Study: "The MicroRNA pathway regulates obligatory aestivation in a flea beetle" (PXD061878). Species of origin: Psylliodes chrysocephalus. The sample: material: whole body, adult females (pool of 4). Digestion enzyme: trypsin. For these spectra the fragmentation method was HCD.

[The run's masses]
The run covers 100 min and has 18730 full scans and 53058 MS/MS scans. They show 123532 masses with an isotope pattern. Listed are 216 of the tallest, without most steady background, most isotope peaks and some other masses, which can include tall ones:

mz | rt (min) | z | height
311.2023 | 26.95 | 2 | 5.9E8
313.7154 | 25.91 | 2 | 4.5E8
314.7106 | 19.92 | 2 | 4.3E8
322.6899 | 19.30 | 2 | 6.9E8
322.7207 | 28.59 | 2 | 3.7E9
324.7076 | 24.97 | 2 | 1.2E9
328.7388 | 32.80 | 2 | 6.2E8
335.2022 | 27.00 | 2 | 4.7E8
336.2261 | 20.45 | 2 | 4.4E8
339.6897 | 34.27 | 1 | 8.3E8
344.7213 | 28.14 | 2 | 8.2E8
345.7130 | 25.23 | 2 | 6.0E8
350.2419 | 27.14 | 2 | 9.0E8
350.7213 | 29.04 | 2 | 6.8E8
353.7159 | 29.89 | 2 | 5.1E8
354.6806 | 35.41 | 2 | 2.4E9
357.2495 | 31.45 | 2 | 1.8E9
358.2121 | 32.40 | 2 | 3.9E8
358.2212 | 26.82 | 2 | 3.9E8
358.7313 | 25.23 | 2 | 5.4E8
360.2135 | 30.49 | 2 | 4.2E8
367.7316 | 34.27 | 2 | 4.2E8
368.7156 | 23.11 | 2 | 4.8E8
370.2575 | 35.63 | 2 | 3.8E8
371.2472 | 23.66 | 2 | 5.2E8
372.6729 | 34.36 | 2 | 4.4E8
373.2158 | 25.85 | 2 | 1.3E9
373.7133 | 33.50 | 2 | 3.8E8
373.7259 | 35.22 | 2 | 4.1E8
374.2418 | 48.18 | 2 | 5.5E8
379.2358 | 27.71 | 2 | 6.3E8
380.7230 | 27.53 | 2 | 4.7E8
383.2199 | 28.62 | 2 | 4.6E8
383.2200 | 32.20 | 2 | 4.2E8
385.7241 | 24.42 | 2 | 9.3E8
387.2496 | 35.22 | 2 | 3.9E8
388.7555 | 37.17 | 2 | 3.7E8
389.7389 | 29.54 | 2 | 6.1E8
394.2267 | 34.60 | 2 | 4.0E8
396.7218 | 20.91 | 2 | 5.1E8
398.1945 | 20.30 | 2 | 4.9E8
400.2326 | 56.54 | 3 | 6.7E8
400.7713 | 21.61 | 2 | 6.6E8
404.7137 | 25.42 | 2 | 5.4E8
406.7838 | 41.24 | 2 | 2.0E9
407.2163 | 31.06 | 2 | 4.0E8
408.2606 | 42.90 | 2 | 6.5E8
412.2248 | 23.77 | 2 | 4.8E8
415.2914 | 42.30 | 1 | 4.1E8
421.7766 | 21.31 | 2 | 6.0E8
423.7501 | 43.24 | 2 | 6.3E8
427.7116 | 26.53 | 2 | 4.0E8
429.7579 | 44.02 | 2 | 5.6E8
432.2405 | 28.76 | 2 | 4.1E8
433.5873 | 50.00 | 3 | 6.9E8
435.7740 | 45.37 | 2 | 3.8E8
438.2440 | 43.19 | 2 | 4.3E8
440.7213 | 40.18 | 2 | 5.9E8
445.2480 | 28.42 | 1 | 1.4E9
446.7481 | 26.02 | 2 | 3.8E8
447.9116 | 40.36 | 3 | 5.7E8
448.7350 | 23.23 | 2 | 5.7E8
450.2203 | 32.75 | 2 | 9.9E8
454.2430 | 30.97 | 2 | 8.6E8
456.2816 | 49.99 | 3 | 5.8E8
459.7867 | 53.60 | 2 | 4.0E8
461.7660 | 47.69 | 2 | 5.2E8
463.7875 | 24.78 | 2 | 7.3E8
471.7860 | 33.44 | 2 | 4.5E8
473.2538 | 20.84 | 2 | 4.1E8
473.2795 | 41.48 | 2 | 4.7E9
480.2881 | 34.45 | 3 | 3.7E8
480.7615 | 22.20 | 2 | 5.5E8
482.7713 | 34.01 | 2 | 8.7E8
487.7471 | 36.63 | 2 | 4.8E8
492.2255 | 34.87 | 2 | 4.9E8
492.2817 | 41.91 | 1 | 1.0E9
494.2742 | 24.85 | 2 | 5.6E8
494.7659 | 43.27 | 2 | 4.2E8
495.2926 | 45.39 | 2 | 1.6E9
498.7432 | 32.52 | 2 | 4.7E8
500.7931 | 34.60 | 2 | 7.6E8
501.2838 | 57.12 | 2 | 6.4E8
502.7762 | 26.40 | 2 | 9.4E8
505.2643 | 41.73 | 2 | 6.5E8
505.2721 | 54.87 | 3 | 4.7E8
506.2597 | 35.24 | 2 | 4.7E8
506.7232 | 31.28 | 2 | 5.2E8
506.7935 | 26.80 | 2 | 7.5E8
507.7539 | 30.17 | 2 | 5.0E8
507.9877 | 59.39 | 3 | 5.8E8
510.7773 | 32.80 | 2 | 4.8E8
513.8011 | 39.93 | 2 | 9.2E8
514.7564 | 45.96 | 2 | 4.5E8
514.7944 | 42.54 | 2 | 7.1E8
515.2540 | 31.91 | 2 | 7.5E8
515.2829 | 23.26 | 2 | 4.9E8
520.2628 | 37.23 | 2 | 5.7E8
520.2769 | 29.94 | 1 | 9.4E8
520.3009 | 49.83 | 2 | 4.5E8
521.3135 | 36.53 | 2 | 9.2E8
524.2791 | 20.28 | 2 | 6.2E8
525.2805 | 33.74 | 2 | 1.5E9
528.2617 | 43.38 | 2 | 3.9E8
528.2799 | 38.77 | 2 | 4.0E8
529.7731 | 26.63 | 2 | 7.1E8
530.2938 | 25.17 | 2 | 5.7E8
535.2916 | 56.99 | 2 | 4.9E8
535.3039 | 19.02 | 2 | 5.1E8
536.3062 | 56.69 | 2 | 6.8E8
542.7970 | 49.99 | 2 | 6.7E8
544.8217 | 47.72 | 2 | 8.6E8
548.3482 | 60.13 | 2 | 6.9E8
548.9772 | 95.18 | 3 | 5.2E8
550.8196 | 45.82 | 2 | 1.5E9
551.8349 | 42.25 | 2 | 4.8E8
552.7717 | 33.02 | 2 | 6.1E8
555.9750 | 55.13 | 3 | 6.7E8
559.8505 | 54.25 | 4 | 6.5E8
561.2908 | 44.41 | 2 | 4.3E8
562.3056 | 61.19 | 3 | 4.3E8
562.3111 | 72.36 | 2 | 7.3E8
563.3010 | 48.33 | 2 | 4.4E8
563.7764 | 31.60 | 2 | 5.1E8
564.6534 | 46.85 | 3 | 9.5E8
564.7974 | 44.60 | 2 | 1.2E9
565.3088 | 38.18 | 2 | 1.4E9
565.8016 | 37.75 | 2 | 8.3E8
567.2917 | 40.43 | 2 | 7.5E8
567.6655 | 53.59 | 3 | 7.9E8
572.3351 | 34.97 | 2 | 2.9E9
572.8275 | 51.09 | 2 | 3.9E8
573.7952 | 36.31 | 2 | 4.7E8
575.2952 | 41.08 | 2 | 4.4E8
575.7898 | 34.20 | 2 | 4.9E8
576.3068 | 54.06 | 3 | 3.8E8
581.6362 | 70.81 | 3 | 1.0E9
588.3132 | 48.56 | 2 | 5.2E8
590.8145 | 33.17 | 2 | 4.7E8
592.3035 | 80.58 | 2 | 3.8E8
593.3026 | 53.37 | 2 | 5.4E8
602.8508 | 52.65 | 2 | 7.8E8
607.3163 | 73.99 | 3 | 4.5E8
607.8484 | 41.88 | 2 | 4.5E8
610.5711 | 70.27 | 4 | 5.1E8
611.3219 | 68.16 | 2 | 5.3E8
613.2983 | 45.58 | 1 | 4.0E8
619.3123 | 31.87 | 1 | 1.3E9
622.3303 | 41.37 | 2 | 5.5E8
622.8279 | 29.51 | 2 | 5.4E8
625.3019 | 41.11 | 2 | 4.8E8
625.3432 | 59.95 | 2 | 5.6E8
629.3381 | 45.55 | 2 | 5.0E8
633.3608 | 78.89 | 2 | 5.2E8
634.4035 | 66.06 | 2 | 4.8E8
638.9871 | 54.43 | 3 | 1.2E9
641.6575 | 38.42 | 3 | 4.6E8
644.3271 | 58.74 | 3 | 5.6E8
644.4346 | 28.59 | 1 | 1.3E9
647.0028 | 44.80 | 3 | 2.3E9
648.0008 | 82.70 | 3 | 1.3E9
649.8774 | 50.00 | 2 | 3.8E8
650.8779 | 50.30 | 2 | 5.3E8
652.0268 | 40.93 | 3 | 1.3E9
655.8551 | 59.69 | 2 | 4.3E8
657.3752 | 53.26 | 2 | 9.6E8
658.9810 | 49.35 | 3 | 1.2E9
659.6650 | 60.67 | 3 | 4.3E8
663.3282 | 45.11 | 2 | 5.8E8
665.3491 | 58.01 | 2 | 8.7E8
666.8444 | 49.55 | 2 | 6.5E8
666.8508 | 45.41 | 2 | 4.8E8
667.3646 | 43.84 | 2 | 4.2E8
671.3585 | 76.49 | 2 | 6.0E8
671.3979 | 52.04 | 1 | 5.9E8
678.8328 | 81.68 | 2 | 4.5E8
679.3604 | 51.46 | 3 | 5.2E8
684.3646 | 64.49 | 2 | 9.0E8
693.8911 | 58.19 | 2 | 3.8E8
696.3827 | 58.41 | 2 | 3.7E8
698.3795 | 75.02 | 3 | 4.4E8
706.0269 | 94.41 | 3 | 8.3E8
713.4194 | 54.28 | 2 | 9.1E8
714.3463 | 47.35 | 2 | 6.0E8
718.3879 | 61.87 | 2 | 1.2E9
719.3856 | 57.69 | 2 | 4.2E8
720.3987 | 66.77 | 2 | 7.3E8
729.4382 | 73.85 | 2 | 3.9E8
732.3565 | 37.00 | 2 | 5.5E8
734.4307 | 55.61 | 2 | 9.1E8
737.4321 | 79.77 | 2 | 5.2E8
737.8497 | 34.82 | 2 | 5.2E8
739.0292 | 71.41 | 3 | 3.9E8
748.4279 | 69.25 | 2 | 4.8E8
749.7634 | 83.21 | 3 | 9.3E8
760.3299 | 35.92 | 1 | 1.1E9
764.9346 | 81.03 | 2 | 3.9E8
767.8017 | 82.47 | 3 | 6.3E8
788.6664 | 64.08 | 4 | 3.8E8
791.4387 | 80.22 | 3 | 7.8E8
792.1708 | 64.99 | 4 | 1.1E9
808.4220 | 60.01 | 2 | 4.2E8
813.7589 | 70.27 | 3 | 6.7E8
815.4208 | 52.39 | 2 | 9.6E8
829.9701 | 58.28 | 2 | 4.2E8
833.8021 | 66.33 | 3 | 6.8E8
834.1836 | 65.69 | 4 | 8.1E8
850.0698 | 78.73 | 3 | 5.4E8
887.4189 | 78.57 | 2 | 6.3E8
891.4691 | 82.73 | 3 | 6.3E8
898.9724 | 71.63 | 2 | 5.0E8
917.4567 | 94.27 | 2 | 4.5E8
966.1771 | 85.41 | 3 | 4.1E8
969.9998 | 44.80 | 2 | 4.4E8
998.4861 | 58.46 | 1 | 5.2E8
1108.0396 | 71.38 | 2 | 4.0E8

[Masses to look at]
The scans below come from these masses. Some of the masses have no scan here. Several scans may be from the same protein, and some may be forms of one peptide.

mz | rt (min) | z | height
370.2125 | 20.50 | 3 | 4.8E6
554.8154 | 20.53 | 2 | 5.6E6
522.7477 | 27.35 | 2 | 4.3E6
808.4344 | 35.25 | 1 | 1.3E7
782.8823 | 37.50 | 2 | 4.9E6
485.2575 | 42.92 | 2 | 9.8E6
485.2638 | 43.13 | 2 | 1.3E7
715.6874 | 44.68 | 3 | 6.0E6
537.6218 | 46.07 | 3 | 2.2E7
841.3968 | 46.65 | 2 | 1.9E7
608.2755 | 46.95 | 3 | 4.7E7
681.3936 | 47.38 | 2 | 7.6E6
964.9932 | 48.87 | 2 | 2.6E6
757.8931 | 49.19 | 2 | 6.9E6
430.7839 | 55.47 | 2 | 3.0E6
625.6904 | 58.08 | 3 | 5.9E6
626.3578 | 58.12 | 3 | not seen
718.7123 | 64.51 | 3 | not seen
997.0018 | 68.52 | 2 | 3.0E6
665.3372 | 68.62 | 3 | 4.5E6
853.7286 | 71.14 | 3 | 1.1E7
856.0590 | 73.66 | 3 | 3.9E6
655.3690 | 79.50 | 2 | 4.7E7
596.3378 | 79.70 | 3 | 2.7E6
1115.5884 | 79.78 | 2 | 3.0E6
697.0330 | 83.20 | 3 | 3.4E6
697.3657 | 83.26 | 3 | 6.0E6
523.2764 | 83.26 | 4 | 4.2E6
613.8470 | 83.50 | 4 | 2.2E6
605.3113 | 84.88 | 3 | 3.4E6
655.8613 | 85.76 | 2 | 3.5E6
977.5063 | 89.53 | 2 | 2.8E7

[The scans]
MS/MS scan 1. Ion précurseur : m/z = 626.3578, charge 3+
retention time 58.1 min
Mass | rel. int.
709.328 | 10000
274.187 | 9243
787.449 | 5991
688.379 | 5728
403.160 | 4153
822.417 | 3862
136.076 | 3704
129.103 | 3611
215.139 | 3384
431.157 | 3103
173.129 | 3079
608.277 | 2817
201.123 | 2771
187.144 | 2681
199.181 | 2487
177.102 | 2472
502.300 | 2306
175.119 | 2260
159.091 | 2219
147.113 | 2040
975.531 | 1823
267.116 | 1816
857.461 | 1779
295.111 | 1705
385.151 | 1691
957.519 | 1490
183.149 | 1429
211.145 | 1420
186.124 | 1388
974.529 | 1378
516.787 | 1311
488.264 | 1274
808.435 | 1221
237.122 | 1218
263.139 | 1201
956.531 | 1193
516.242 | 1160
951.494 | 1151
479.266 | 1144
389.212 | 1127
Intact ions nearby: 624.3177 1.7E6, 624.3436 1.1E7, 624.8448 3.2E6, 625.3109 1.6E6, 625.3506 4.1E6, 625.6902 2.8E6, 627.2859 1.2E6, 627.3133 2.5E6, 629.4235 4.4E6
Peptide matches:
* ITGKPLYNSIVWLDVR selected as M+3 0.98
Protein: Probable glycerol kinase (PSYICH_LOCUS7912, A0A9P0CYW9)
Explained peaks:
136.076: imm Y
159.091: imm W
173.129: int(SI-CO)
175.119: y_1
183.149: int(PL-CO)
186.124: int(GK)
187.144: a_2
201.123: int(SI)
211.145: int(PL)
215.139: b_2
274.187: y_2
389.212: y_3
502.300: y_4
688.379: y_5
787.449: y_6
956.531: b_9-H2O
974.529: b_9
975.531: b_9 13C

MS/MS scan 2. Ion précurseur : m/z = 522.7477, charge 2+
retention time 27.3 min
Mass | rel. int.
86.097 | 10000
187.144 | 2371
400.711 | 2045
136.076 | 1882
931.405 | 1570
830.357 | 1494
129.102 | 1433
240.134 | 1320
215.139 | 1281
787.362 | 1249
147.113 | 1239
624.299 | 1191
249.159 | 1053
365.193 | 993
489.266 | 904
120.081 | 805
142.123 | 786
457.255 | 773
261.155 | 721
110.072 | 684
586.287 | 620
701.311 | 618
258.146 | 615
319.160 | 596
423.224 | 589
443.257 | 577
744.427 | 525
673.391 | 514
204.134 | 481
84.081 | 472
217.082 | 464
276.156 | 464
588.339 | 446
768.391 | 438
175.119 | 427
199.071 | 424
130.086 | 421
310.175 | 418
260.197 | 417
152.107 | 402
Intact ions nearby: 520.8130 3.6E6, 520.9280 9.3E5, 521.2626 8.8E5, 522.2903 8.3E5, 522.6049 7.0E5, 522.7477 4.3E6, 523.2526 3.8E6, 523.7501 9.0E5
Peptide matches:
* LTEDYFEK 0.98
Protein: Eukaryotic translation initiation factor 3 subunit L (PSYICH_LOCUS8892, A0A9P0CTX8)
Explained peaks:
84.081: imm K-NH3
86.097: imm L/I
120.081: imm F
129.102: y_1-H2O
130.086: y_1-NH3
136.076: imm Y
147.113: y_1
187.144: a_2
215.139: b_2
258.146: y_2-H2O
276.156: y_2
423.224: y_3
586.287: y_4
701.311: y_5
830.357: y_6
931.405: y_7

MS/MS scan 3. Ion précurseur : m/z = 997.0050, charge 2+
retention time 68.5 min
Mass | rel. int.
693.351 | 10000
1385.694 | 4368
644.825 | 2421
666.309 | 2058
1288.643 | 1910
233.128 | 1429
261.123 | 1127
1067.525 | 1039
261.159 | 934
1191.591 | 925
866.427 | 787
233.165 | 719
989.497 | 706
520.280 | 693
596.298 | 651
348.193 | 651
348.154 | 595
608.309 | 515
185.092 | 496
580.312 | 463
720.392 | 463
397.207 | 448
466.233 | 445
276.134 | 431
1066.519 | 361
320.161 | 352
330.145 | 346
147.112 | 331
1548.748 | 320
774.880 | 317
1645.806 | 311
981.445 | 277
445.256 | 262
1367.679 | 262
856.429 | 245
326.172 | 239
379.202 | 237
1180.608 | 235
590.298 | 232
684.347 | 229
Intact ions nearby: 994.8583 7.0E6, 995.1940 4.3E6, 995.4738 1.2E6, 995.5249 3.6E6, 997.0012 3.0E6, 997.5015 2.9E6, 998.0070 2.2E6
Peptide matches:
* FLSPYPPPIDSLPGDYSK 0.99
Protein: Eukaryotic translation initiation factor 3 subunit L (PSYICH_LOCUS8892, A0A9P0CTX8)
Explained peaks:
147.112: y_1
185.092: int(SP)
233.128: int(PY-CO)
233.165: a_2
261.123: int(PY)
261.159: b_2
326.172: int(PID)
330.145: int(SPY-H2O)
348.154: int(SPY)
348.193: b_3
379.202: y_3-H2O
397.207: y_3
520.280: int(PPPID)
580.312: a_5
590.298: b_5-H2O
596.298: y_11²⁺
608.309: b_5
644.825: y_12²⁺
666.309: y_6
684.347: y_13-H2O²⁺
693.351: y_13²⁺
774.880: y_14²⁺
866.427: y_8
981.445: y_9
1191.591: y_11
1288.643: y_12
1367.679: y_13-H2O
1385.694: y_13
1548.748: y_14
1645.806: y_15

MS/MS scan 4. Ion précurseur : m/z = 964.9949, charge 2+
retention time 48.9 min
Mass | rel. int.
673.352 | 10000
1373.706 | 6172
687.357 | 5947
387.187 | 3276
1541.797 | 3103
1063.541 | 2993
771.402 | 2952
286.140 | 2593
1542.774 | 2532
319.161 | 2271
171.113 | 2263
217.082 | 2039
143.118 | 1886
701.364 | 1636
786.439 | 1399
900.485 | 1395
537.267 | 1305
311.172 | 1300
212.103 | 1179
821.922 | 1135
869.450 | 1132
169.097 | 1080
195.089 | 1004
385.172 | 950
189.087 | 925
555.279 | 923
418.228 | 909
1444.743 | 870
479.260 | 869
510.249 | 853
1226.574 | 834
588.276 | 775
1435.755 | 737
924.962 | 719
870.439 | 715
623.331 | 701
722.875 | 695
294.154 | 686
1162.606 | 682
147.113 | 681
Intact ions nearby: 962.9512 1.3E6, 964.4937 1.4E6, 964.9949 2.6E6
Peptide matches:
* AVDTPAPNVYNIPSAVGDK selected as M+1 0.99
Protein: Outer dense fiber protein 3 (PSYICH_LOCUS11298, A0A9P0D656)
Explained peaks:
143.118: a_2
147.113: y_1
169.097: int(PA)
171.113: b_2
189.087: int(DT-CO)
212.103: int(PN)
217.082: int(DT)
286.140: b_3
311.172: int(PNV)
319.161: y_3
385.172: int(DTPA)
387.187: b_4
418.228: y_4
479.260: int(PAPNV)
537.267: b_6-H2O
555.279: b_6
588.276: int(PNVYN)
673.352: y_7
687.357: y_13²⁺
701.364: int(PNVYNI)
722.875: y_14²⁺
771.402: y_15²⁺
786.439: y_8
821.922: y_16²⁺
870.439: y_17-H2O²⁺
900.485: y_9
1063.541: y_10
1162.606: y_11
1373.706: y_13
1444.743: y_14
1541.797: y_15

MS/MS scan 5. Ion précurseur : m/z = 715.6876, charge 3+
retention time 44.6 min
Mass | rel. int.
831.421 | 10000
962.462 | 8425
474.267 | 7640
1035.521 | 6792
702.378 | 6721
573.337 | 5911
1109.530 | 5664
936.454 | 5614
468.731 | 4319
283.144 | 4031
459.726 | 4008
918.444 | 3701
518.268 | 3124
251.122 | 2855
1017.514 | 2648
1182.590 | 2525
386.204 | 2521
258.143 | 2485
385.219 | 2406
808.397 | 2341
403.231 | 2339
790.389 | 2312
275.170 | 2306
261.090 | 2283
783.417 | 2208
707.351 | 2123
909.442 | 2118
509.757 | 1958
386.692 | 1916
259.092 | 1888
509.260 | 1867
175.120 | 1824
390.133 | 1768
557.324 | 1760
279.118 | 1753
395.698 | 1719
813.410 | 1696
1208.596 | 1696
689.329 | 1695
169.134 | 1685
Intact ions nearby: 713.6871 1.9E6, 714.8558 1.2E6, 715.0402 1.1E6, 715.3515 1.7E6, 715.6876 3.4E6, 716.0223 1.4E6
Peptide matches:
* EAIQHQTQVFMEEVAQQK selected as M+1 0.99
Protein: Eukaryotic translation initiation factor 3 subunit L (PSYICH_LOCUS8892, A0A9P0CTX8)
Explained peaks:
251.122: int(FM-CO)
258.143: y_2-NH3
259.092: int(EE)
261.090: int(ME)
275.170: y_2
279.118: int(FM)
385.219: y_3-H2O
386.204: y_3-NH3
390.133: int(MEE)
395.698: b_7-H2O²⁺
403.231: y_3
459.726: b_8-H2O²⁺
468.731: b_8²⁺
474.267: y_4
509.260: b_9-H2O²⁺
509.757: b_9-NH3²⁺
518.268: b_9²⁺
573.337: y_5
702.378: y_6
707.351: b_6
790.389: b_7-H2O
808.397: b_7
813.410: y_7-H2O
831.421: y_7
918.444: b_8-H2O
936.454: b_8
962.462: y_8
1017.514: b_9-H2O
1035.521: b_9
1109.530: y_9
1182.590: b_10
1208.596: y_10

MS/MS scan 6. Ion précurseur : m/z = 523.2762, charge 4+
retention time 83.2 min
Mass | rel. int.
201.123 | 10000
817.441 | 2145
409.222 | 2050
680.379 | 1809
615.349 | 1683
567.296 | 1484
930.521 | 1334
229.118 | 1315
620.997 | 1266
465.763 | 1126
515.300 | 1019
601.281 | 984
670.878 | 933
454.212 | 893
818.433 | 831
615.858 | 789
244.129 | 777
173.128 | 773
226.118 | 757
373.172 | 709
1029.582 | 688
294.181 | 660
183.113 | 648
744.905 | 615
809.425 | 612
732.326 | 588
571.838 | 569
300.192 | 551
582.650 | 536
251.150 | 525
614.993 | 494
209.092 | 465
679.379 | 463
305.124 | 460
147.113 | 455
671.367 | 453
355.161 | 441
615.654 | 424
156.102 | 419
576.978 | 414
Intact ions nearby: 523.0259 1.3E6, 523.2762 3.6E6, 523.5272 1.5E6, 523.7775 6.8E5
Peptide matches:
* DLDKEMQSLVIHLLC(cam)FK selected as M+1 0.99
Protein: Eukaryotic translation initiation factor 3 subunit L (PSYICH_LOCUS8892, A0A9P0CTX8)
Explained peaks:
147.113: y_1
201.123: a_2
229.118: b_2
244.129: int(DK)
251.150: int(IH)
294.181: y_2
300.192: int(SLV)
355.161: int(DKE-H2O)
373.172: int(DKE)
409.222: y_6²⁺
454.212: y_3
465.763: y_7²⁺
515.300: y_8²⁺
567.296: y_4
571.838: y_9²⁺
582.650: y_14³⁺
601.281: b_5
615.349: y_10²⁺
620.997: y_15³⁺
670.878: y_11-NH3²⁺
679.379: y_11²⁺
680.379: y_5
732.326: b_6
744.905: y_12²⁺
809.425: y_13²⁺
817.441: y_6
818.433: b_14²⁺
930.521: y_7
1029.582: y_8

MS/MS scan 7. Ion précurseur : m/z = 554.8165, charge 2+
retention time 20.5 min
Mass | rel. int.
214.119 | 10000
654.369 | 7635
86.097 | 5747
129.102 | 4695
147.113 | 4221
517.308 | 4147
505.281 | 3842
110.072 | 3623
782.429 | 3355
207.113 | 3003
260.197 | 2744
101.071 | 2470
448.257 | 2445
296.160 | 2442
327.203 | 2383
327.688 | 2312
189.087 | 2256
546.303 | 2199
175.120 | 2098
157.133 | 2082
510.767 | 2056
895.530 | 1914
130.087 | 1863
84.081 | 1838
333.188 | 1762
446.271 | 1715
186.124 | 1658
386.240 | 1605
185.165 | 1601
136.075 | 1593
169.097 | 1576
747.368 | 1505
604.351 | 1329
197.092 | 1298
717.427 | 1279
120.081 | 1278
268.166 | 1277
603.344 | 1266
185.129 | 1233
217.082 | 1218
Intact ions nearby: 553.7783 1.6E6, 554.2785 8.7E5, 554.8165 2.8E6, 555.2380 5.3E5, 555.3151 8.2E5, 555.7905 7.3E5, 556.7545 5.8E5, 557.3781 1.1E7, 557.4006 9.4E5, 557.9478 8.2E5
Peptide matches:
* VNLQHALGTR 0.99
Protein: Failed axon connections (PSYICH_LOCUS10171, A0A9P0D4A9)
Explained peaks:
86.097: imm L/I
101.071: imm Q
110.072: imm H
157.133: int(AL-CO)
175.120: y_1
185.129: int(AL)
186.124: a_2
197.092: b_2-NH3
214.119: b_2
327.203: b_3
327.688: y_6²⁺
333.188: y_3
446.271: y_4
448.257: y_8²⁺
505.281: y_9²⁺
517.308: y_5
546.303: parent-NH3²⁺
654.369: y_6
782.429: y_7

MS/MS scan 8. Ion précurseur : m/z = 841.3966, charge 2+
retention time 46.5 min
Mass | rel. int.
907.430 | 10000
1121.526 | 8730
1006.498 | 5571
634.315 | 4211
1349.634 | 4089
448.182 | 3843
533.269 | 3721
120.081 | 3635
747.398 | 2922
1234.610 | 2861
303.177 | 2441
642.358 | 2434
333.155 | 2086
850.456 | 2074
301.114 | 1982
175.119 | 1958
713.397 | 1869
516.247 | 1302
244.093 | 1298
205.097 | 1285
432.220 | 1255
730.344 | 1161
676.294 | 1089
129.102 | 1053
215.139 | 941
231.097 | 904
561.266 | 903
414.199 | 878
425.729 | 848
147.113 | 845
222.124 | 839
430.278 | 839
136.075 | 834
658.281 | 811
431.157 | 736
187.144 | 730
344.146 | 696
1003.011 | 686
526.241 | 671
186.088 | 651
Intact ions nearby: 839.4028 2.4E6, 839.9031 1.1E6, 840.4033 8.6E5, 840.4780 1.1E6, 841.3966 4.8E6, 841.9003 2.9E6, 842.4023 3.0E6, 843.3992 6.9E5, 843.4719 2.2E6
Peptide matches:
* FGQDLDVC(cam)LTTEQR 0.99
Protein: Failed axon connections (PSYICH_LOCUS10171, A0A9P0D4A9)
Explained peaks:
120.081: imm F
175.119: y_1
186.088: int(GQ)
187.144: int(LT-CO)
205.097: b_2
215.139: int(LT)
231.097: int(TE)
244.093: int(QD)
301.114: int(GQD)
303.177: y_2
333.155: b_3
344.146: int(DLD)
414.199: int(GQDL)
431.157: b_4-NH3
432.220: y_3
448.182: b_4
516.247: y_4-NH3
533.269: y_4
561.266: b_5
634.315: y_5
658.281: b_6-H2O
676.294: b_6
730.344: y_12-H2O²⁺
747.398: y_6
907.430: y_7
1006.498: y_8
1121.526: y_9
1234.610: y_10
1349.634: y_11
Apparently also in the isolation window: SSTGSVHWQASEGVFLHAPDLAAR (3+), giving y_4 430.278, y_6 642.358, y_7 713.397, y_8 850.456

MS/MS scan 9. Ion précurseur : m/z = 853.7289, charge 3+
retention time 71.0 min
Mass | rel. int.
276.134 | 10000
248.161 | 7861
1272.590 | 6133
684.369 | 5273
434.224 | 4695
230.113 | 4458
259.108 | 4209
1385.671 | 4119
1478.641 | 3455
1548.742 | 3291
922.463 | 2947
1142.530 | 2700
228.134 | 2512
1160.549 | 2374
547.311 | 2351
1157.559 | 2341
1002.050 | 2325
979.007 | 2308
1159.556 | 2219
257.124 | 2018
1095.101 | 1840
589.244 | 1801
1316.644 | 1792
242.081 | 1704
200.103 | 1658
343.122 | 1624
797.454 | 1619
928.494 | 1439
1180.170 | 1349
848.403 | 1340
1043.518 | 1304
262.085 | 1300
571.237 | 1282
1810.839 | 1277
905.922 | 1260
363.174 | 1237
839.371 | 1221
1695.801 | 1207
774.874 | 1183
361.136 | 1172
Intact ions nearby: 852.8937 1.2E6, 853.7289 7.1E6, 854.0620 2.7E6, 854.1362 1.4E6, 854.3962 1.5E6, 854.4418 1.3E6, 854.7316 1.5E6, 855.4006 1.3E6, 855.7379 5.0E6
Peptide matches:
* FQSGSELDFYIDNDMIHIADTK 0.99
Protein: Eukaryotic translation initiation factor 3 subunit L (PSYICH_LOCUS8892, A0A9P0CTX8)
Explained peaks:
248.161: y_2
259.108: b_2-NH3
276.134: b_2
361.136: int(SGSE)
434.224: y_4
547.311: y_5
684.369: y_6
774.874: y_13²⁺
797.454: y_7
848.403: y_14²⁺
905.922: y_15²⁺
928.494: y_8
1043.518: y_9
1142.530: y_20²⁺
1157.559: y_10
1272.590: y_11
1385.671: y_12
1548.742: y_13
1695.801: y_14
1810.839: y_15

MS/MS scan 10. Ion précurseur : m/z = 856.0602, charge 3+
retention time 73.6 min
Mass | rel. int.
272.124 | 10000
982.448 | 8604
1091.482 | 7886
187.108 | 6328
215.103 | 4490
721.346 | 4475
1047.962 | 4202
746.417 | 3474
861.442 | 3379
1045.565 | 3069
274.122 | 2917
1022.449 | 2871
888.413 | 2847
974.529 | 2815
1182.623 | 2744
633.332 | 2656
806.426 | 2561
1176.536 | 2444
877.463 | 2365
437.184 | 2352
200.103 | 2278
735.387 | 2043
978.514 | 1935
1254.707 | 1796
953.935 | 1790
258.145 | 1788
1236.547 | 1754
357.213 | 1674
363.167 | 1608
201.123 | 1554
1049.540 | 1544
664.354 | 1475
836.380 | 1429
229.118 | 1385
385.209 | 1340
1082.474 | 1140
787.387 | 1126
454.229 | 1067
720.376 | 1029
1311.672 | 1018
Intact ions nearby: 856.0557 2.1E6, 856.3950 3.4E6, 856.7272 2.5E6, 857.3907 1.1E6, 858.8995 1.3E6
Peptide matches:
* DVGLSMGMSDDFEHAIDLGSTNVR 0.99
Protein: Pyridoxal phosphate homeostasis protein (PSYICH_LOCUS14875, A0A9P0D9E5)
Explained peaks:
187.108: a_2
201.123: int(LS)
215.103: b_2
229.118: int(ID)
258.145: int(GLS)
272.124: b_3
357.213: a_4
385.209: b_4
454.229: b_5-H2O
633.332: y_6
746.417: y_7
787.387: y_14²⁺
836.380: y_15-NH3²⁺
861.442: y_8
888.413: y_16²⁺
953.935: y_17²⁺
974.529: y_9
982.448: y_18²⁺
1045.565: y_10
1047.962: y_19²⁺
1082.474: y_20-H2O²⁺
1091.482: y_20²⁺
1176.536: y_22²⁺
1182.623: y_11
1311.672: y_12

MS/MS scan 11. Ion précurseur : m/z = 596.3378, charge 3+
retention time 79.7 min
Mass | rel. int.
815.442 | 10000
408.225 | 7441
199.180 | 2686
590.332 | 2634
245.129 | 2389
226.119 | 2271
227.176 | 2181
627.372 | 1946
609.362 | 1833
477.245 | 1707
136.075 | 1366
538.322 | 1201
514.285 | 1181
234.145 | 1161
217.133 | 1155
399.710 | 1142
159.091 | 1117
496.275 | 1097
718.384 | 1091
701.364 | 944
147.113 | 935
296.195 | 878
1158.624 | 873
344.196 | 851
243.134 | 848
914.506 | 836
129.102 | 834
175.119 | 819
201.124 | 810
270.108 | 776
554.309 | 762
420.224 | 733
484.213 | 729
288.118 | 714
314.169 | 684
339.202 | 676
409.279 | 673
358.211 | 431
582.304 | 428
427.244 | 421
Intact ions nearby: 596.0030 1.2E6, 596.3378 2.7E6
Peptide matches:
* ILEASLPFVPQLGWSK selected as M+2 0.99
Protein: Ubiquinone biosynthesis protein (PSYICH_LOCUS2967, A0A9P0G906)
Explained peaks:
129.102: y_1-H2O
147.113: y_1
159.091: imm W
199.180: a_2
201.124: int(SL)
217.133: int(PF-CO)
226.119: int(PQ)
227.176: b_2
234.145: y_2
243.134: int(LE)
245.129: int(PF)
270.108: int(EAS-H2O)
288.118: int(EAS)
314.169: int(LEA)
339.202: int(PQL)
344.196: int(PFV)
358.211: int(LPF)
399.710: y_7-NH3²⁺
408.225: y_7²⁺
420.224: y_3
477.245: y_4
496.275: b_5-H2O
514.285: b_5
582.304: int(PQLGW)
590.332: y_5
609.362: b_6-H2O
627.372: b_6
701.364: y_6-NH3
718.384: y_6
815.442: y_7
914.506: y_8
1158.624: y_10

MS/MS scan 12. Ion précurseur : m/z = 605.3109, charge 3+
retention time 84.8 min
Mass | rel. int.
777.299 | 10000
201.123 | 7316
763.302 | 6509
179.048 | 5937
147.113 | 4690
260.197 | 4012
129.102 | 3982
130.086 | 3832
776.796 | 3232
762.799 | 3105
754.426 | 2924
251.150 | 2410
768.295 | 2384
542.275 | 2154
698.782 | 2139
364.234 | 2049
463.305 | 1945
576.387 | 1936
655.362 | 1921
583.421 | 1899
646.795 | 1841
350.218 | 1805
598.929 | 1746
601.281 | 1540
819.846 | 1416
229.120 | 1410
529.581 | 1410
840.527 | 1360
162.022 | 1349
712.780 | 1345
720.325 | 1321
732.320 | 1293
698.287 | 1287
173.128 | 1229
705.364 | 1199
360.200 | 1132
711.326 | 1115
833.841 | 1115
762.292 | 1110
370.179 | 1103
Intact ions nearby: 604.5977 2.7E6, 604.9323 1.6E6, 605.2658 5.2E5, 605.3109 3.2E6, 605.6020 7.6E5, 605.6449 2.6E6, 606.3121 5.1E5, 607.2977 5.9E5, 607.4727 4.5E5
Peptide matches:
* DLDKEMQSLVIHLLC(cam) 0.99
Protein: Eukaryotic translation initiation factor 3 subunit L (PSYICH_LOCUS8892, A0A9P0CTX8)
Explained peaks:
179.048: y_1
201.123: a_2
229.120: b_2
350.218: int(VIH)
364.234: int(IHL)
463.305: int(LVIH)
542.275: y_4
601.281: b_5
655.362: y_5
705.364: b_12²⁺
732.320: b_6
754.426: y_6

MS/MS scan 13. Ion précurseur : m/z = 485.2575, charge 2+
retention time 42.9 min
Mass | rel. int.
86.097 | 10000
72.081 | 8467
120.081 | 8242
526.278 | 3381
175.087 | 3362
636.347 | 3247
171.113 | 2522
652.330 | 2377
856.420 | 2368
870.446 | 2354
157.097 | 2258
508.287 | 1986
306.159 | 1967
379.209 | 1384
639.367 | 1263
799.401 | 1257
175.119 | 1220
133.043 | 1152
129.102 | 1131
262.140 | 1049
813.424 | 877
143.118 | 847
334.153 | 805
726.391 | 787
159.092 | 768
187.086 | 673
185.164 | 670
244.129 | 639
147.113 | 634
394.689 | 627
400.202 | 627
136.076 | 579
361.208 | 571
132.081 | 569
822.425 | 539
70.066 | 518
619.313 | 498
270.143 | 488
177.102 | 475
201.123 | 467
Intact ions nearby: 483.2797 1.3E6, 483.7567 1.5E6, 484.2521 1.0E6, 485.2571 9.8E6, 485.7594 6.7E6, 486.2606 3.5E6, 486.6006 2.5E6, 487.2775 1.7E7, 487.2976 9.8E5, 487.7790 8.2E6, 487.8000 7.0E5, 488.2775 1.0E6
Peptide matches:
* VGSSIFGFR 0.90
Protein: Pyridoxal phosphate homeostasis protein (PSYICH_LOCUS14875, A0A9P0D9E5)
Explained peaks:
72.081: imm V
86.097: imm L/I
120.081: imm F
129.102: a_2
157.097: b_2
175.119: y_1
201.123: int(SI)
244.129: b_3
379.209: y_3
526.278: y_4
639.367: y_5
726.391: y_6
813.424: y_7
870.446: y_8
Apparently also in the isolation window: LGFGSFVDK (2+), giving y_1 147.113, b_2 171.113, y_2 262.140, y_3 361.208, y_6 652.330, y_7 799.401, y_8 856.420

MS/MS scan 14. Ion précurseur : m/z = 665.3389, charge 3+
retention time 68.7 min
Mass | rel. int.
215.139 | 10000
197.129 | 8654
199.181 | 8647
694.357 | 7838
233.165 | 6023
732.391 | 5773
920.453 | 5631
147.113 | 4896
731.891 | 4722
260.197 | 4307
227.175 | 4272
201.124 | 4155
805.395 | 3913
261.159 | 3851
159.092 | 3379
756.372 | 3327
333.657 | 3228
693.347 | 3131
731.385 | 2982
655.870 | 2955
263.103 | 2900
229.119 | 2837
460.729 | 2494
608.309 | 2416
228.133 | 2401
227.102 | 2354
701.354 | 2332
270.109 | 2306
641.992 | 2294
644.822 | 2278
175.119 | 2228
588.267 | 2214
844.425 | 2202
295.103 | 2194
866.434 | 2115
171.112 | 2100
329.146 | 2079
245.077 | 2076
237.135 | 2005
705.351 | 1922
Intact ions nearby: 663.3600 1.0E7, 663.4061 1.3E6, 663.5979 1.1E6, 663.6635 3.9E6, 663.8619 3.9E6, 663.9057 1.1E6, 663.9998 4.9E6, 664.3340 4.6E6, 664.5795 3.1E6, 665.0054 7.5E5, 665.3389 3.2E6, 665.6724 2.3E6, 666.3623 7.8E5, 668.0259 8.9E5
Peptide matches:
* FLSPYPPPIDSLPGDYSK selected as M+1 0.75
* other 0.25
Protein: Eukaryotic translation initiation factor 3 subunit L (PSYICH_LOCUS8892, A0A9P0CTX8), if the peptide is right
Explained peaks:
147.113: y_1
233.165: a_2
261.159: b_2
270.109: int(PGD)
333.657: y_6²⁺
608.309: b_5
644.822: y_12²⁺
693.347: y_13²⁺
705.351: b_6
866.434: y_8

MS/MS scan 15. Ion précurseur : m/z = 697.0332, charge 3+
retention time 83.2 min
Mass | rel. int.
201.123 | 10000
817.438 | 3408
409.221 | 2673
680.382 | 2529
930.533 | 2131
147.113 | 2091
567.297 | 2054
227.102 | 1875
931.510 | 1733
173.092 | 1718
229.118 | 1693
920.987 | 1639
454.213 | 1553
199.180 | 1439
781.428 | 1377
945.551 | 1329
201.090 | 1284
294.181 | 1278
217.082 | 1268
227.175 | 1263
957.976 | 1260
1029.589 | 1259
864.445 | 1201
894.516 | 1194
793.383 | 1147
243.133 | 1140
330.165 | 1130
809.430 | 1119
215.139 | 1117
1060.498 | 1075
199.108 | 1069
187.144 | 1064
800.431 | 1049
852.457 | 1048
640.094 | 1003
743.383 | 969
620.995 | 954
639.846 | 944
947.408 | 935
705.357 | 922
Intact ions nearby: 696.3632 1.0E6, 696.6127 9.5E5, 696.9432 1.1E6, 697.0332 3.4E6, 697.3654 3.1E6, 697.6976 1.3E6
Relative to scan 12, the neutral mass is about 275.17 Da heavier. The peaks in common include that scan's b_2 and b_12²⁺. Moved by the same mass: that scan's y_1 to 454.213 (y_3 here), y_4 to 817.438 (y_6 here), y_5 to 930.533 (y_7 here), y_6 to 1029.589 (y_8 here).
Peptide matches:
* DLDKEMQSLVIHLLC(cam)FK 0.99
Protein: Eukaryotic translation initiation factor 3 subunit L (PSYICH_LOCUS8892, A0A9P0CTX8)
Explained peaks:
147.113: y_1
199.180: int(LL-CO)
201.123: a_2
227.175: int(LL)
229.118: b_2
294.181: y_2
409.221: y_6²⁺
454.213: y_3
567.297: y_4
620.995: y_15³⁺
680.382: y_5
705.357: b_12²⁺
800.431: y_13-H2O²⁺
809.430: y_13²⁺
817.438: y_6
930.533: y_7
947.408: b_8
1029.589: y_8
1060.498: b_9

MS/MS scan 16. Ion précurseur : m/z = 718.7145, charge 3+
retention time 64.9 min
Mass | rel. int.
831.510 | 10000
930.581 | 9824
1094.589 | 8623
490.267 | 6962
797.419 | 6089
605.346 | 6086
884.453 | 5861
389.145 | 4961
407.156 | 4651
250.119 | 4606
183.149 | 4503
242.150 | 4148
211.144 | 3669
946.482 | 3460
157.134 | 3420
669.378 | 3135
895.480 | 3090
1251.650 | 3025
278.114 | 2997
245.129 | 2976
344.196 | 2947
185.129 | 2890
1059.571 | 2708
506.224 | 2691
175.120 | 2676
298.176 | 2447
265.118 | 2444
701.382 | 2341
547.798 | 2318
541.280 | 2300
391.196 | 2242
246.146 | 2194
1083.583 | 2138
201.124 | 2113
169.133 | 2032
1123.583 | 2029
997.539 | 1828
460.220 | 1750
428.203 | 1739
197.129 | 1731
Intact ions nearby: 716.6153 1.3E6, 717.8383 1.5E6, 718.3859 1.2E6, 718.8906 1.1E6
Peptide matches:
* NYLKPLC(cam)GLPLSPYFSGVK selected as M+1 0.90
Protein: Probable glycerol kinase (PSYICH_LOCUS7912, A0A9P0CYW9)
Explained peaks:
250.119: a_2
278.114: b_2
298.176: int(PLS)
391.196: b_3
490.267: y_9-H2O²⁺
541.280: int(PLC(cam)GL)
547.798: y_10²⁺
797.419: y_7
884.453: y_8
946.482: b_8
997.539: y_9
1059.571: b_9
1094.589: y_10

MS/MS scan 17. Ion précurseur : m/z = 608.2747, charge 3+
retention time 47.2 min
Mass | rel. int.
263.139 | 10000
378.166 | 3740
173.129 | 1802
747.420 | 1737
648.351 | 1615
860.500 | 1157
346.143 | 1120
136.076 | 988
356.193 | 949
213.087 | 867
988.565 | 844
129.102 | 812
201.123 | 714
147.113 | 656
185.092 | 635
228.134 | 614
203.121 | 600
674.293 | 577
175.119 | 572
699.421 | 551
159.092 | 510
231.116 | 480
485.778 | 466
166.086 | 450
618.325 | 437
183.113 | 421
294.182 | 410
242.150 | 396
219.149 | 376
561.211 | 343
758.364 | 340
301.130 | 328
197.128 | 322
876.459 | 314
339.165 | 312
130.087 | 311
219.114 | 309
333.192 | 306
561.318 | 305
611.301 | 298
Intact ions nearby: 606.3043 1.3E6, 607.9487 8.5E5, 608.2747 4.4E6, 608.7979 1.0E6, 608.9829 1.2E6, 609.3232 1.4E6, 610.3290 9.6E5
Peptide matches:
* C(cam)RDELC(cam)Q(deam)ELGIDWK 0.75
* other 0.25
Protein: Pyridoxal phosphate homeostasis protein (PSYICH_LOCUS14875, A0A9P0D9E5), if the peptide is right
Explained peaks:
129.102: y_1-H2O
130.087: y_1-NH3
147.113: y_1
159.092: imm W
333.192: y_2
561.211: b_4
618.325: y_5
674.293: b_5

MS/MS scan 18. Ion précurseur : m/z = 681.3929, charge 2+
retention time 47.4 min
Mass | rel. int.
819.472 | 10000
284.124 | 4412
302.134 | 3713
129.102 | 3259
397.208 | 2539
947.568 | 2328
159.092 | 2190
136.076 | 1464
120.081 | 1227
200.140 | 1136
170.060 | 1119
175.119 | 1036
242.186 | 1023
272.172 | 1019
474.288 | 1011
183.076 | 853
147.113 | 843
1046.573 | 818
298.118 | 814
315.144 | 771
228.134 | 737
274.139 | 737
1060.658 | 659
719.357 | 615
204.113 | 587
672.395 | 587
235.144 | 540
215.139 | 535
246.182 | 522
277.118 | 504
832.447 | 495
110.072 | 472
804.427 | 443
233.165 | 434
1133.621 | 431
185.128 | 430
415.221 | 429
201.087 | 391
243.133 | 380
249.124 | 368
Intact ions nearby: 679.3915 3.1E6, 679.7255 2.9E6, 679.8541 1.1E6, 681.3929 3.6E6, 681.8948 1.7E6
Peptide matches:
* VTFLEEIIRNK 0.45
* other 0.55
Protein: Phorbol-ester/DAG-type domain-containing protein (PSYICH_LOCUS15084, A0A9P0DC15), if the peptide is right
Explained peaks:
120.081: imm F
129.102: y_1-H2O
147.113: y_1
672.395: parent-H2O²⁺
719.357: b_6
832.447: b_7

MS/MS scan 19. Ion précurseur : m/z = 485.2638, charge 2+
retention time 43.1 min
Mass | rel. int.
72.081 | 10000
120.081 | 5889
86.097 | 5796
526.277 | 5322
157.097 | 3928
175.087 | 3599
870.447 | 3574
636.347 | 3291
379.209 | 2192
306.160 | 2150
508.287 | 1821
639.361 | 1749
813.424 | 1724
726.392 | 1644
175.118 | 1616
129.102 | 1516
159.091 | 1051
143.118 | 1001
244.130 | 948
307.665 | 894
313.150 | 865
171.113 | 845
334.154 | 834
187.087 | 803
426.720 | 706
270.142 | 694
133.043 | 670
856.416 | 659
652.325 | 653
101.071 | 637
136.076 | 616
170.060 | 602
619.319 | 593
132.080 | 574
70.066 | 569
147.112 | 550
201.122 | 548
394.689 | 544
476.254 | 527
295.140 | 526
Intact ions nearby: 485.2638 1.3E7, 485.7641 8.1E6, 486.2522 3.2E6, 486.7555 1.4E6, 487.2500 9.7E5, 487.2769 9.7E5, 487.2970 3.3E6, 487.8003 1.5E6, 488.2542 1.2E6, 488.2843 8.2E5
The same precursor as scan 13 and at about the same time. The peaks in common include that scan's b_3, y_1, y_3, y_4, y_5, y_6, y_7 and y_8.
Peptide matches:
* VGSSIFGFR 0.99
Protein: Pyridoxal phosphate homeostasis protein (PSYICH_LOCUS14875, A0A9P0D9E5)
Explained peaks:
72.081: imm V
86.097: imm L/I
120.081: imm F
129.102: a_2
157.097: b_2
175.118: y_1
201.122: int(SI)
244.130: b_3
313.150: b_4-H2O
379.209: y_3
426.720: y_8-H2O²⁺
476.254: parent-H2O²⁺
526.277: y_4
639.361: y_5
726.392: y_6
813.424: y_7
870.447: y_8

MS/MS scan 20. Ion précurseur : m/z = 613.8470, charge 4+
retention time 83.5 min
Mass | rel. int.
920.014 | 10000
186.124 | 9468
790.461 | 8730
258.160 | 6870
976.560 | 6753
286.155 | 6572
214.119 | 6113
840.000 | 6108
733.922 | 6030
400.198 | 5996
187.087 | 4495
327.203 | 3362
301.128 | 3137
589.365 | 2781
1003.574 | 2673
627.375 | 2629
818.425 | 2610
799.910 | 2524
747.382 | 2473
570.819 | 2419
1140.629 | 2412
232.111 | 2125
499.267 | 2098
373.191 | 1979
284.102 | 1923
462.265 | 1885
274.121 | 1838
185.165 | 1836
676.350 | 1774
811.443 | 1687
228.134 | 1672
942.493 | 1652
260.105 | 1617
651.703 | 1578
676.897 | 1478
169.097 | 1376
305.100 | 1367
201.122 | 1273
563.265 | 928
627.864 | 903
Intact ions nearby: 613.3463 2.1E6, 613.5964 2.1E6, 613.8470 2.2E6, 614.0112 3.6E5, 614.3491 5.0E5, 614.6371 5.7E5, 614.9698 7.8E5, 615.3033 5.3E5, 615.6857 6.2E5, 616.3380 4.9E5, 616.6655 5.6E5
Peptide matches:
* VWNVLC(cam)VLNVLHSLVDKSNIK selected as M+2 0.99
Protein: Eukaryotic translation initiation factor 3 subunit L (PSYICH_LOCUS8892, A0A9P0CTX8)
Explained peaks:
186.124: int(NV-CO)
201.122: int(SL)
214.119: int(NV)
228.134: int(LN)
232.111: int(C(cam)V-CO)
258.160: a_2
260.105: int(C(cam)V)
274.121: int(LC(cam))
286.155: b_2
301.128: int(WN)
327.203: int(NVL)
373.191: int(VLC(cam))
400.198: b_3
499.267: b_4
570.819: y_10²⁺
589.365: y_5
627.375: y_11²⁺
676.897: y_12²⁺
733.922: y_13²⁺
790.461: y_14²⁺
840.000: y_15²⁺
920.014: y_16²⁺
976.560: y_17²⁺
1003.574: y_9
1140.629: y_10

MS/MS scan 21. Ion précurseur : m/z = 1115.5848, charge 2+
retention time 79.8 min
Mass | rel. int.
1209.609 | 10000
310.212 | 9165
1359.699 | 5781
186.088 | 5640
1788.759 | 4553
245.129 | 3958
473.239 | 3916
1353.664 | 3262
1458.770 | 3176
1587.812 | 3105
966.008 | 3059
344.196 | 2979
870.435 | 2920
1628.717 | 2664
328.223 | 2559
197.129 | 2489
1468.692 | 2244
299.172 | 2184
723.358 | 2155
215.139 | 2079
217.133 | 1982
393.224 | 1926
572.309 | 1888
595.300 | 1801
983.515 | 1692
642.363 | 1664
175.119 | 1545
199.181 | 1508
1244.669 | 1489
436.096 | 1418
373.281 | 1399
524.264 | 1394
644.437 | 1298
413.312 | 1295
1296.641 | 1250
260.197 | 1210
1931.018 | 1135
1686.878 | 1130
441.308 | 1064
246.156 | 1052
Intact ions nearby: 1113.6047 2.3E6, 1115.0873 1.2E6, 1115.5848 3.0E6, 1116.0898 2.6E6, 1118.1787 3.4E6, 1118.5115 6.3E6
Peptide matches:
* GQLPFVEVN(deam)GDEIADSAIIIK selected as M+1 0.85
* other 0.15
Protein: Failed axon connections (PSYICH_LOCUS10171, A0A9P0D4A9)
Explained peaks:
186.088: b_2
260.197: y_2
299.172: b_3
344.196: int(PFV)
373.281: y_3
473.239: int(PFVE)
572.309: int(PFVEV)
642.363: b_6
644.437: y_6
966.008: y_18²⁺
1244.669: y_12
1359.699: y_13
1458.770: y_14
1587.812: y_15
1686.878: y_16
1931.018: y_18

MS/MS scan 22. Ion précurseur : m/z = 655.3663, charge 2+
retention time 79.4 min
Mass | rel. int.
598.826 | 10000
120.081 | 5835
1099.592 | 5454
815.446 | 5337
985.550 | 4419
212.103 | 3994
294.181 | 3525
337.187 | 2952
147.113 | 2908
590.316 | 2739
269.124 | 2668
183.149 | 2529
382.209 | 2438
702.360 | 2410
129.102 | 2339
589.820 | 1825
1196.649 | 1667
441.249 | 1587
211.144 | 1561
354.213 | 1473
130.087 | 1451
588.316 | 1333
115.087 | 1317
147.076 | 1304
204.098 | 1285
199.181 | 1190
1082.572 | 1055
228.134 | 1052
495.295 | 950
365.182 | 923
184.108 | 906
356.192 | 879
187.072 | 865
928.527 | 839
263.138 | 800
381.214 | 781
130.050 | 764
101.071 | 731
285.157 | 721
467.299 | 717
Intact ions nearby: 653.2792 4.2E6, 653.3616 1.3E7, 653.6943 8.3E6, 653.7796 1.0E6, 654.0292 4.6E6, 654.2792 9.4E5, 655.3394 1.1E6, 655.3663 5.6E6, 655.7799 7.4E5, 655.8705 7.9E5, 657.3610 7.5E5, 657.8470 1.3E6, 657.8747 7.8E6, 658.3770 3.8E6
Peptide matches:
* IPNGILNFFFK 0.99
Protein: Failed axon connections (PSYICH_LOCUS10171, A0A9P0D4A9)
Explained peaks:
120.081: imm F
129.102: y_1-H2O
130.087: y_1-NH3
147.113: y_1
183.149: a_2
184.108: int(PN-CO)
211.144: b_2
212.103: int(PN)
228.134: int(LN)
269.124: int(PNG)
285.157: int(NGI)
294.181: y_2
354.213: a_4
365.182: b_4-NH3
382.209: b_4
441.249: y_3
467.299: a_5
495.295: b_5
588.316: y_4
590.316: y_10-NH3²⁺
598.826: y_10²⁺
702.360: y_5
815.446: y_6
928.527: y_7
985.550: y_8
1082.572: y_9-NH3
1099.592: y_9
1196.649: y_10

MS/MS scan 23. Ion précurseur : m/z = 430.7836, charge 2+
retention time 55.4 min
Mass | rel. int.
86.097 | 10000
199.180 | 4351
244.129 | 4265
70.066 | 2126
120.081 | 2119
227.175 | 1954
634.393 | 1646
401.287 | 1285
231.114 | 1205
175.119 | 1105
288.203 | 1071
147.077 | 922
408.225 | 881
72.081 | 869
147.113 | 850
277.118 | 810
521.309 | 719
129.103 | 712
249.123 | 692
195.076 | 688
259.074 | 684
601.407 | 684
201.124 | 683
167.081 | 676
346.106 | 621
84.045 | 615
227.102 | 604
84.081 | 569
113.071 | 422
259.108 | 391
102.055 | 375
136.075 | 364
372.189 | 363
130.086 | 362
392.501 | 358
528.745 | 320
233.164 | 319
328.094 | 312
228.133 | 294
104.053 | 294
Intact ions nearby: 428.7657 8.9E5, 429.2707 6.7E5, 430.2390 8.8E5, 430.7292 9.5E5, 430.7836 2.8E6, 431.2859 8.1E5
Peptide matches:
* LLLLGGFK 0.98
Protein: Pentatricopeptide repeat-containing protein (PSYICH_LOCUS9071, A0A9P0CXM7)
Explained peaks:
84.081: imm K-NH3
86.097: imm L/I
120.081: imm F
129.103: y_1-H2O
130.086: y_1-NH3
147.113: y_1
199.180: a_2
227.175: b_2
228.133: int(LGG)
408.225: y_4
521.309: y_5
634.393: y_6

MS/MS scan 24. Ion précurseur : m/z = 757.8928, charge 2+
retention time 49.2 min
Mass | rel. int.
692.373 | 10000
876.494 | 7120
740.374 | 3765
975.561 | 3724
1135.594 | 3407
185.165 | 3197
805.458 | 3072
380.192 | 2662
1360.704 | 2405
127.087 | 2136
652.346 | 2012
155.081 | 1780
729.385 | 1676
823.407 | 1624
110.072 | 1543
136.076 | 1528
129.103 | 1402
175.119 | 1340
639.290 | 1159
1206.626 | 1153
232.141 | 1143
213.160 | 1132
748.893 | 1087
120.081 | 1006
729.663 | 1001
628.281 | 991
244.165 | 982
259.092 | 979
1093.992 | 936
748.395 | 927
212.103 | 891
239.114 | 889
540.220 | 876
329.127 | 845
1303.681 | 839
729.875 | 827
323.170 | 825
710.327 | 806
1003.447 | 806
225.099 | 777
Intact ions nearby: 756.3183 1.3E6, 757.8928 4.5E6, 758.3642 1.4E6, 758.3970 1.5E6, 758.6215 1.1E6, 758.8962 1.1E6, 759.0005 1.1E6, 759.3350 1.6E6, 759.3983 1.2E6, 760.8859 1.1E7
Peptide matches:
* GPGPAC(cam)VALPSYIGR 0.99
Protein: Outer dense fiber protein 3 (PSYICH_LOCUS11298, A0A9P0D656)
Explained peaks:
127.087: a_2
136.076: imm Y
155.081: b_2
175.119: y_1
212.103: b_3
232.141: y_2
323.170: int(PGPA)
329.127: int(PAC(cam))
380.192: b_5
540.220: b_6
639.290: b_7
652.346: y_12²⁺
692.373: y_6
710.327: b_8
729.385: y_14²⁺
748.893: parent-H2O²⁺
805.458: y_7
823.407: b_9
876.494: y_8
975.561: y_9
1135.594: y_10
1206.626: y_11
1303.681: y_12
1360.704: y_13

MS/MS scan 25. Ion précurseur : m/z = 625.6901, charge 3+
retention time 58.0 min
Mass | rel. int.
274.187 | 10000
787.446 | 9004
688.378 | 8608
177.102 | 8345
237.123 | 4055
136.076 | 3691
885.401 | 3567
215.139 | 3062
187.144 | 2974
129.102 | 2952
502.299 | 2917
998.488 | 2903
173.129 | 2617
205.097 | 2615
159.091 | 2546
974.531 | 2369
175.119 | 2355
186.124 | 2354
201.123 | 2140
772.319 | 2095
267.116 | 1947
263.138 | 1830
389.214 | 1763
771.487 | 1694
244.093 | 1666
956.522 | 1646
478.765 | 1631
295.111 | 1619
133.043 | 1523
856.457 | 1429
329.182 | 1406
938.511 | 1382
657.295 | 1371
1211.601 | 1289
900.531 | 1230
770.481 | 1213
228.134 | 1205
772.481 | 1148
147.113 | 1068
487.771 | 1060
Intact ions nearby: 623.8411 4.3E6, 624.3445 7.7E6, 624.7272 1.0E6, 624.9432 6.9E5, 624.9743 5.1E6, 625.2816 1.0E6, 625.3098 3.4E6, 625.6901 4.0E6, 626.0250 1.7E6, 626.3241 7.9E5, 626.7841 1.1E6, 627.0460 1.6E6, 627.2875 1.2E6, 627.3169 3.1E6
Peptide matches:
* ITGKPLYNSIVWLDVR selected as M+1 0.99
Protein: Probable glycerol kinase (PSYICH_LOCUS7912, A0A9P0CYW9)
Explained peaks:
136.076: imm Y
159.091: imm W
173.129: int(SI-CO)
175.119: y_1
186.124: int(GK)
187.144: a_2
201.123: int(SI)
215.139: b_2
274.187: y_2
389.214: y_3
478.765: b_9-H2O²⁺
487.771: b_9²⁺
502.299: y_4
688.378: y_5
787.446: y_6
900.531: y_7
956.522: b_9-H2O
974.531: b_9

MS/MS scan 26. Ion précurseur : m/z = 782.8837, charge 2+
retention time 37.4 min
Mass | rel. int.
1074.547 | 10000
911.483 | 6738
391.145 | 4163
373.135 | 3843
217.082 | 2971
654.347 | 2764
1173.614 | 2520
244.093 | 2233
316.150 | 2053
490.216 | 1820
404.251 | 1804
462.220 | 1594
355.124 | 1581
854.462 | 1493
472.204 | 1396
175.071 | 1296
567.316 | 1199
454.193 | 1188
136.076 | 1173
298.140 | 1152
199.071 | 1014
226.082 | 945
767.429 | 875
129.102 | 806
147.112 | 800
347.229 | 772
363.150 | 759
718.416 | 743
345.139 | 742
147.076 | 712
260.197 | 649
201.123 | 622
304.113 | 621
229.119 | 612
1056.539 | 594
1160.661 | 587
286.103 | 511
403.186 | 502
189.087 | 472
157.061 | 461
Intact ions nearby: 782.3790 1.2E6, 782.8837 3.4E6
Peptide matches:
* SSSEVYGSISYGSLK selected as M+1 0.99
Protein: Probable glycerol kinase (PSYICH_LOCUS7912, A0A9P0CYW9)
Explained peaks:
129.102: y_1-H2O
136.076: imm Y
147.076: a_2
147.112: y_1
157.061: b_2-H2O
175.071: b_2
189.087: int(SE-CO)
199.071: int(SE-H2O)
201.123: int(SI)
217.082: int(SE)
229.119: int(EV)
244.093: b_3-H2O
260.197: y_2
286.103: int(SSE-H2O)
298.140: int(SEV-H2O)
304.113: int(SSE)
316.150: int(SEV)
347.229: y_3
363.150: a_4
373.135: b_4-H2O
391.145: b_4
404.251: y_4
462.220: a_5
472.204: b_5-H2O
490.216: b_5
567.316: y_5
654.347: y_6
767.429: y_7
854.462: y_8
911.483: y_9
1056.539: y_10-H2O
1074.547: y_10
1173.614: y_11

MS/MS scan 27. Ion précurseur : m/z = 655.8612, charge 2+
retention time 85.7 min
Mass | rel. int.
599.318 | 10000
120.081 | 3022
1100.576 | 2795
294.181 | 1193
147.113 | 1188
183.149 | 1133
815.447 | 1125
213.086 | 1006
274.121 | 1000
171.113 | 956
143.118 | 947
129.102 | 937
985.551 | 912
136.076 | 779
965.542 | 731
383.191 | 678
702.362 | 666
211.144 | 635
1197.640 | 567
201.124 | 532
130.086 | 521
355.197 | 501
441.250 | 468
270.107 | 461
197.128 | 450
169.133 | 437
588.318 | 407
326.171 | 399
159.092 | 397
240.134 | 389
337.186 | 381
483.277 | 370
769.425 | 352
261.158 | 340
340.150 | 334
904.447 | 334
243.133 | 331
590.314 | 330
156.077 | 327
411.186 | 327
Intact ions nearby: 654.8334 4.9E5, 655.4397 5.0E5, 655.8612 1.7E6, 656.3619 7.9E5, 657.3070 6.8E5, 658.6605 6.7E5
Relative to scan 22, this peptide measures about 0.99 Da heavier. Shared peaks include scan 22's b_2, y_1, y_2, y_3, y_4, y_5, y_6 and y_8. Shifted by that mass, divided by the ion's charge: scan 22's b_4 to 383.191, y_9 to 1100.576, y_10 to 1197.640, y_10²⁺ to 599.318.
Peptide matches:
* IPN(deam)GILNFFFK 0.99
Protein: Failed axon connections (PSYICH_LOCUS10171, A0A9P0D4A9)
Explained peaks:
120.081: imm F
129.102: y_1-H2O
130.086: y_1-NH3
143.118: int(GI-CO)
147.113: y_1
171.113: int(GI)
183.149: a_2
211.144: b_2
213.086: int(PN(deam))
270.107: int(PN(deam)G)
294.181: y_2
326.171: b_3
355.197: a_4
383.191: b_4
441.250: y_3
588.318: y_4
599.318: y_10²⁺
702.362: y_5
815.447: y_6
985.551: y_8
1100.576: y_9
1197.640: y_10

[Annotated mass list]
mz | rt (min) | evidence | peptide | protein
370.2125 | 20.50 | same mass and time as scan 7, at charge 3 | VNLQHALGTR | Failed axon connections (A0A9P0D4A9)
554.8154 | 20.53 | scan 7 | VNLQHALGTR | Failed axon connections (A0A9P0D4A9)
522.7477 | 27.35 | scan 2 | LTEDYFEK | Eukaryotic translation initiation factor 3 subunit L (A0A9P0CTX8)
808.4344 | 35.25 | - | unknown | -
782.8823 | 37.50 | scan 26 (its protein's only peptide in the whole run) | SSSEVYGSISYGSLK selected as M+1 | Probable glycerol kinase (A0A9P0CYW9) (rests on one peptide)
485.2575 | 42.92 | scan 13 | VGSSIFGFR | Pyridoxal phosphate homeostasis protein (A0A9P0D9E5)
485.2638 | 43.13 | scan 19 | VGSSIFGFR | Pyridoxal phosphate homeostasis protein (A0A9P0D9E5)
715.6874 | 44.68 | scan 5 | EAIQHQTQVFMEEVAQQK selected as M+1 | Eukaryotic translation initiation factor 3 subunit L (A0A9P0CTX8)
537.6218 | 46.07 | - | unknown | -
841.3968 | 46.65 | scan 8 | FGQDLDVC(cam)LTTEQR | Failed axon connections (A0A9P0D4A9)
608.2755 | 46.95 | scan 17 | C(cam)RDELC(cam)Q(deam)ELGIDWK (uncertain) | Pyridoxal phosphate homeostasis protein (A0A9P0D9E5), if the peptide is right
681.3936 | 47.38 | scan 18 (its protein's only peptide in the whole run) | VTFLEEIIRNK (only a guess) | Phorbol-ester/DAG-type domain-containing protein (A0A9P0DC15), if the peptide is right (rests on one peptide)
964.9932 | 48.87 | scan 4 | AVDTPAPNVYNIPSAVGDK selected as M+1 | Outer dense fiber protein 3 (A0A9P0D656)
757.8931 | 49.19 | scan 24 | GPGPAC(cam)VALPSYIGR | Outer dense fiber protein 3 (A0A9P0D656)
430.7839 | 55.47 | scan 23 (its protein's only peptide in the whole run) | LLLLGGFK | Pentatricopeptide repeat-containing protein (A0A9P0CXM7) (rests on one peptide)
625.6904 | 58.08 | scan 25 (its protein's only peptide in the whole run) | ITGKPLYNSIVWLDVR selected as M+1 | Probable glycerol kinase (A0A9P0CYW9) (rests on one peptide)
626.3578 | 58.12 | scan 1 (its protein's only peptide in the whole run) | ITGKPLYNSIVWLDVR selected as M+3 | Probable glycerol kinase (A0A9P0CYW9) (rests on one peptide)
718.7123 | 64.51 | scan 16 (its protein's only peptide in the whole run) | NYLKPLC(cam)GLPLSPYFSGVK selected as M+1 | Probable glycerol kinase (A0A9P0CYW9) (rests on one peptide)
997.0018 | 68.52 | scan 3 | FLSPYPPPIDSLPGDYSK | Eukaryotic translation initiation factor 3 subunit L (A0A9P0CTX8)
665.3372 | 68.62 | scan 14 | FLSPYPPPIDSLPGDYSK selected as M+1 (uncertain) | Eukaryotic translation initiation factor 3 subunit L (A0A9P0CTX8), if the peptide is right
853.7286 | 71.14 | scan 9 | FQSGSELDFYIDNDMIHIADTK | Eukaryotic translation initiation factor 3 subunit L (A0A9P0CTX8)
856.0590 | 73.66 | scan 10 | DVGLSMGMSDDFEHAIDLGSTNVR | Pyridoxal phosphate homeostasis protein (A0A9P0D9E5)
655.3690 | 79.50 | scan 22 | IPNGILNFFFK | Failed axon connections (A0A9P0D4A9)
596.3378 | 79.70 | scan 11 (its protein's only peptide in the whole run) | ILEASLPFVPQLGWSK selected as M+2 | Ubiquinone biosynthesis protein (A0A9P0G906) (rests on one peptide)
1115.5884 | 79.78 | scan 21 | GQLPFVEVN(deam)GDEIADSAIIIK selected as M+1 | Failed axon connections (A0A9P0D4A9)
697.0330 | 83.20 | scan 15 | DLDKEMQSLVIHLLC(cam)FK | Eukaryotic translation initiation factor 3 subunit L (A0A9P0CTX8)
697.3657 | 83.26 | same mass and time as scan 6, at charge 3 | DLDKEMQSLVIHLLC(cam)FK selected as M+1 | Eukaryotic translation initiation factor 3 subunit L (A0A9P0CTX8)
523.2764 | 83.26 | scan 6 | DLDKEMQSLVIHLLC(cam)FK selected as M+1 | Eukaryotic translation initiation factor 3 subunit L (A0A9P0CTX8)
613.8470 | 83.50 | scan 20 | VWNVLC(cam)VLNVLHSLVDKSNIK selected as M+2 | Eukaryotic translation initiation factor 3 subunit L (A0A9P0CTX8)
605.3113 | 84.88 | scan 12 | DLDKEMQSLVIHLLC(cam) | Eukaryotic translation initiation factor 3 subunit L (A0A9P0CTX8)
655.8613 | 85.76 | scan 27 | IPN(deam)GILNFFFK | Failed axon connections (A0A9P0D4A9)
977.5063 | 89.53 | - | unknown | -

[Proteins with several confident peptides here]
- Scans 1, 16, 25 and 26: 3 peptides of Probable glycerol kinase (PSYICH_LOCUS7912, A0A9P0CYW9). These scans cover residues 95-110, 130-148 and 230-244 of its 510 residues.
- Scans 2, 3, 5, 6, 9, 12, 15 and 20: 7 peptides of Eukaryotic translation initiation factor 3 subunit L (PSYICH_LOCUS8892, A0A9P0CTX8). These scans cover residues 73-80, 192-212, 394-429, 466-482 and 501-522 of its 550 residues. Scan 14 may belong here too.
- Scans 4 and 24: 2 peptides of Outer dense fiber protein 3 (PSYICH_LOCUS11298, A0A9P0D656). These scans cover residues 24-38 and 134-152 of its 255 residues.
- Scans 7, 8, 21, 22 and 27: 4 peptides of Failed axon connections (PSYICH_LOCUS10171, A0A9P0D4A9). These scans cover residues 108-128, 134-147 and 182-202 of its 377 residues.
- Scans 10, 13 and 19: 2 peptides of Pyridoxal phosphate homeostasis protein (PSYICH_LOCUS14875, A0A9P0D9E5). These scans cover residues 225-257 of its 264 residues. Scan 17 may belong here too.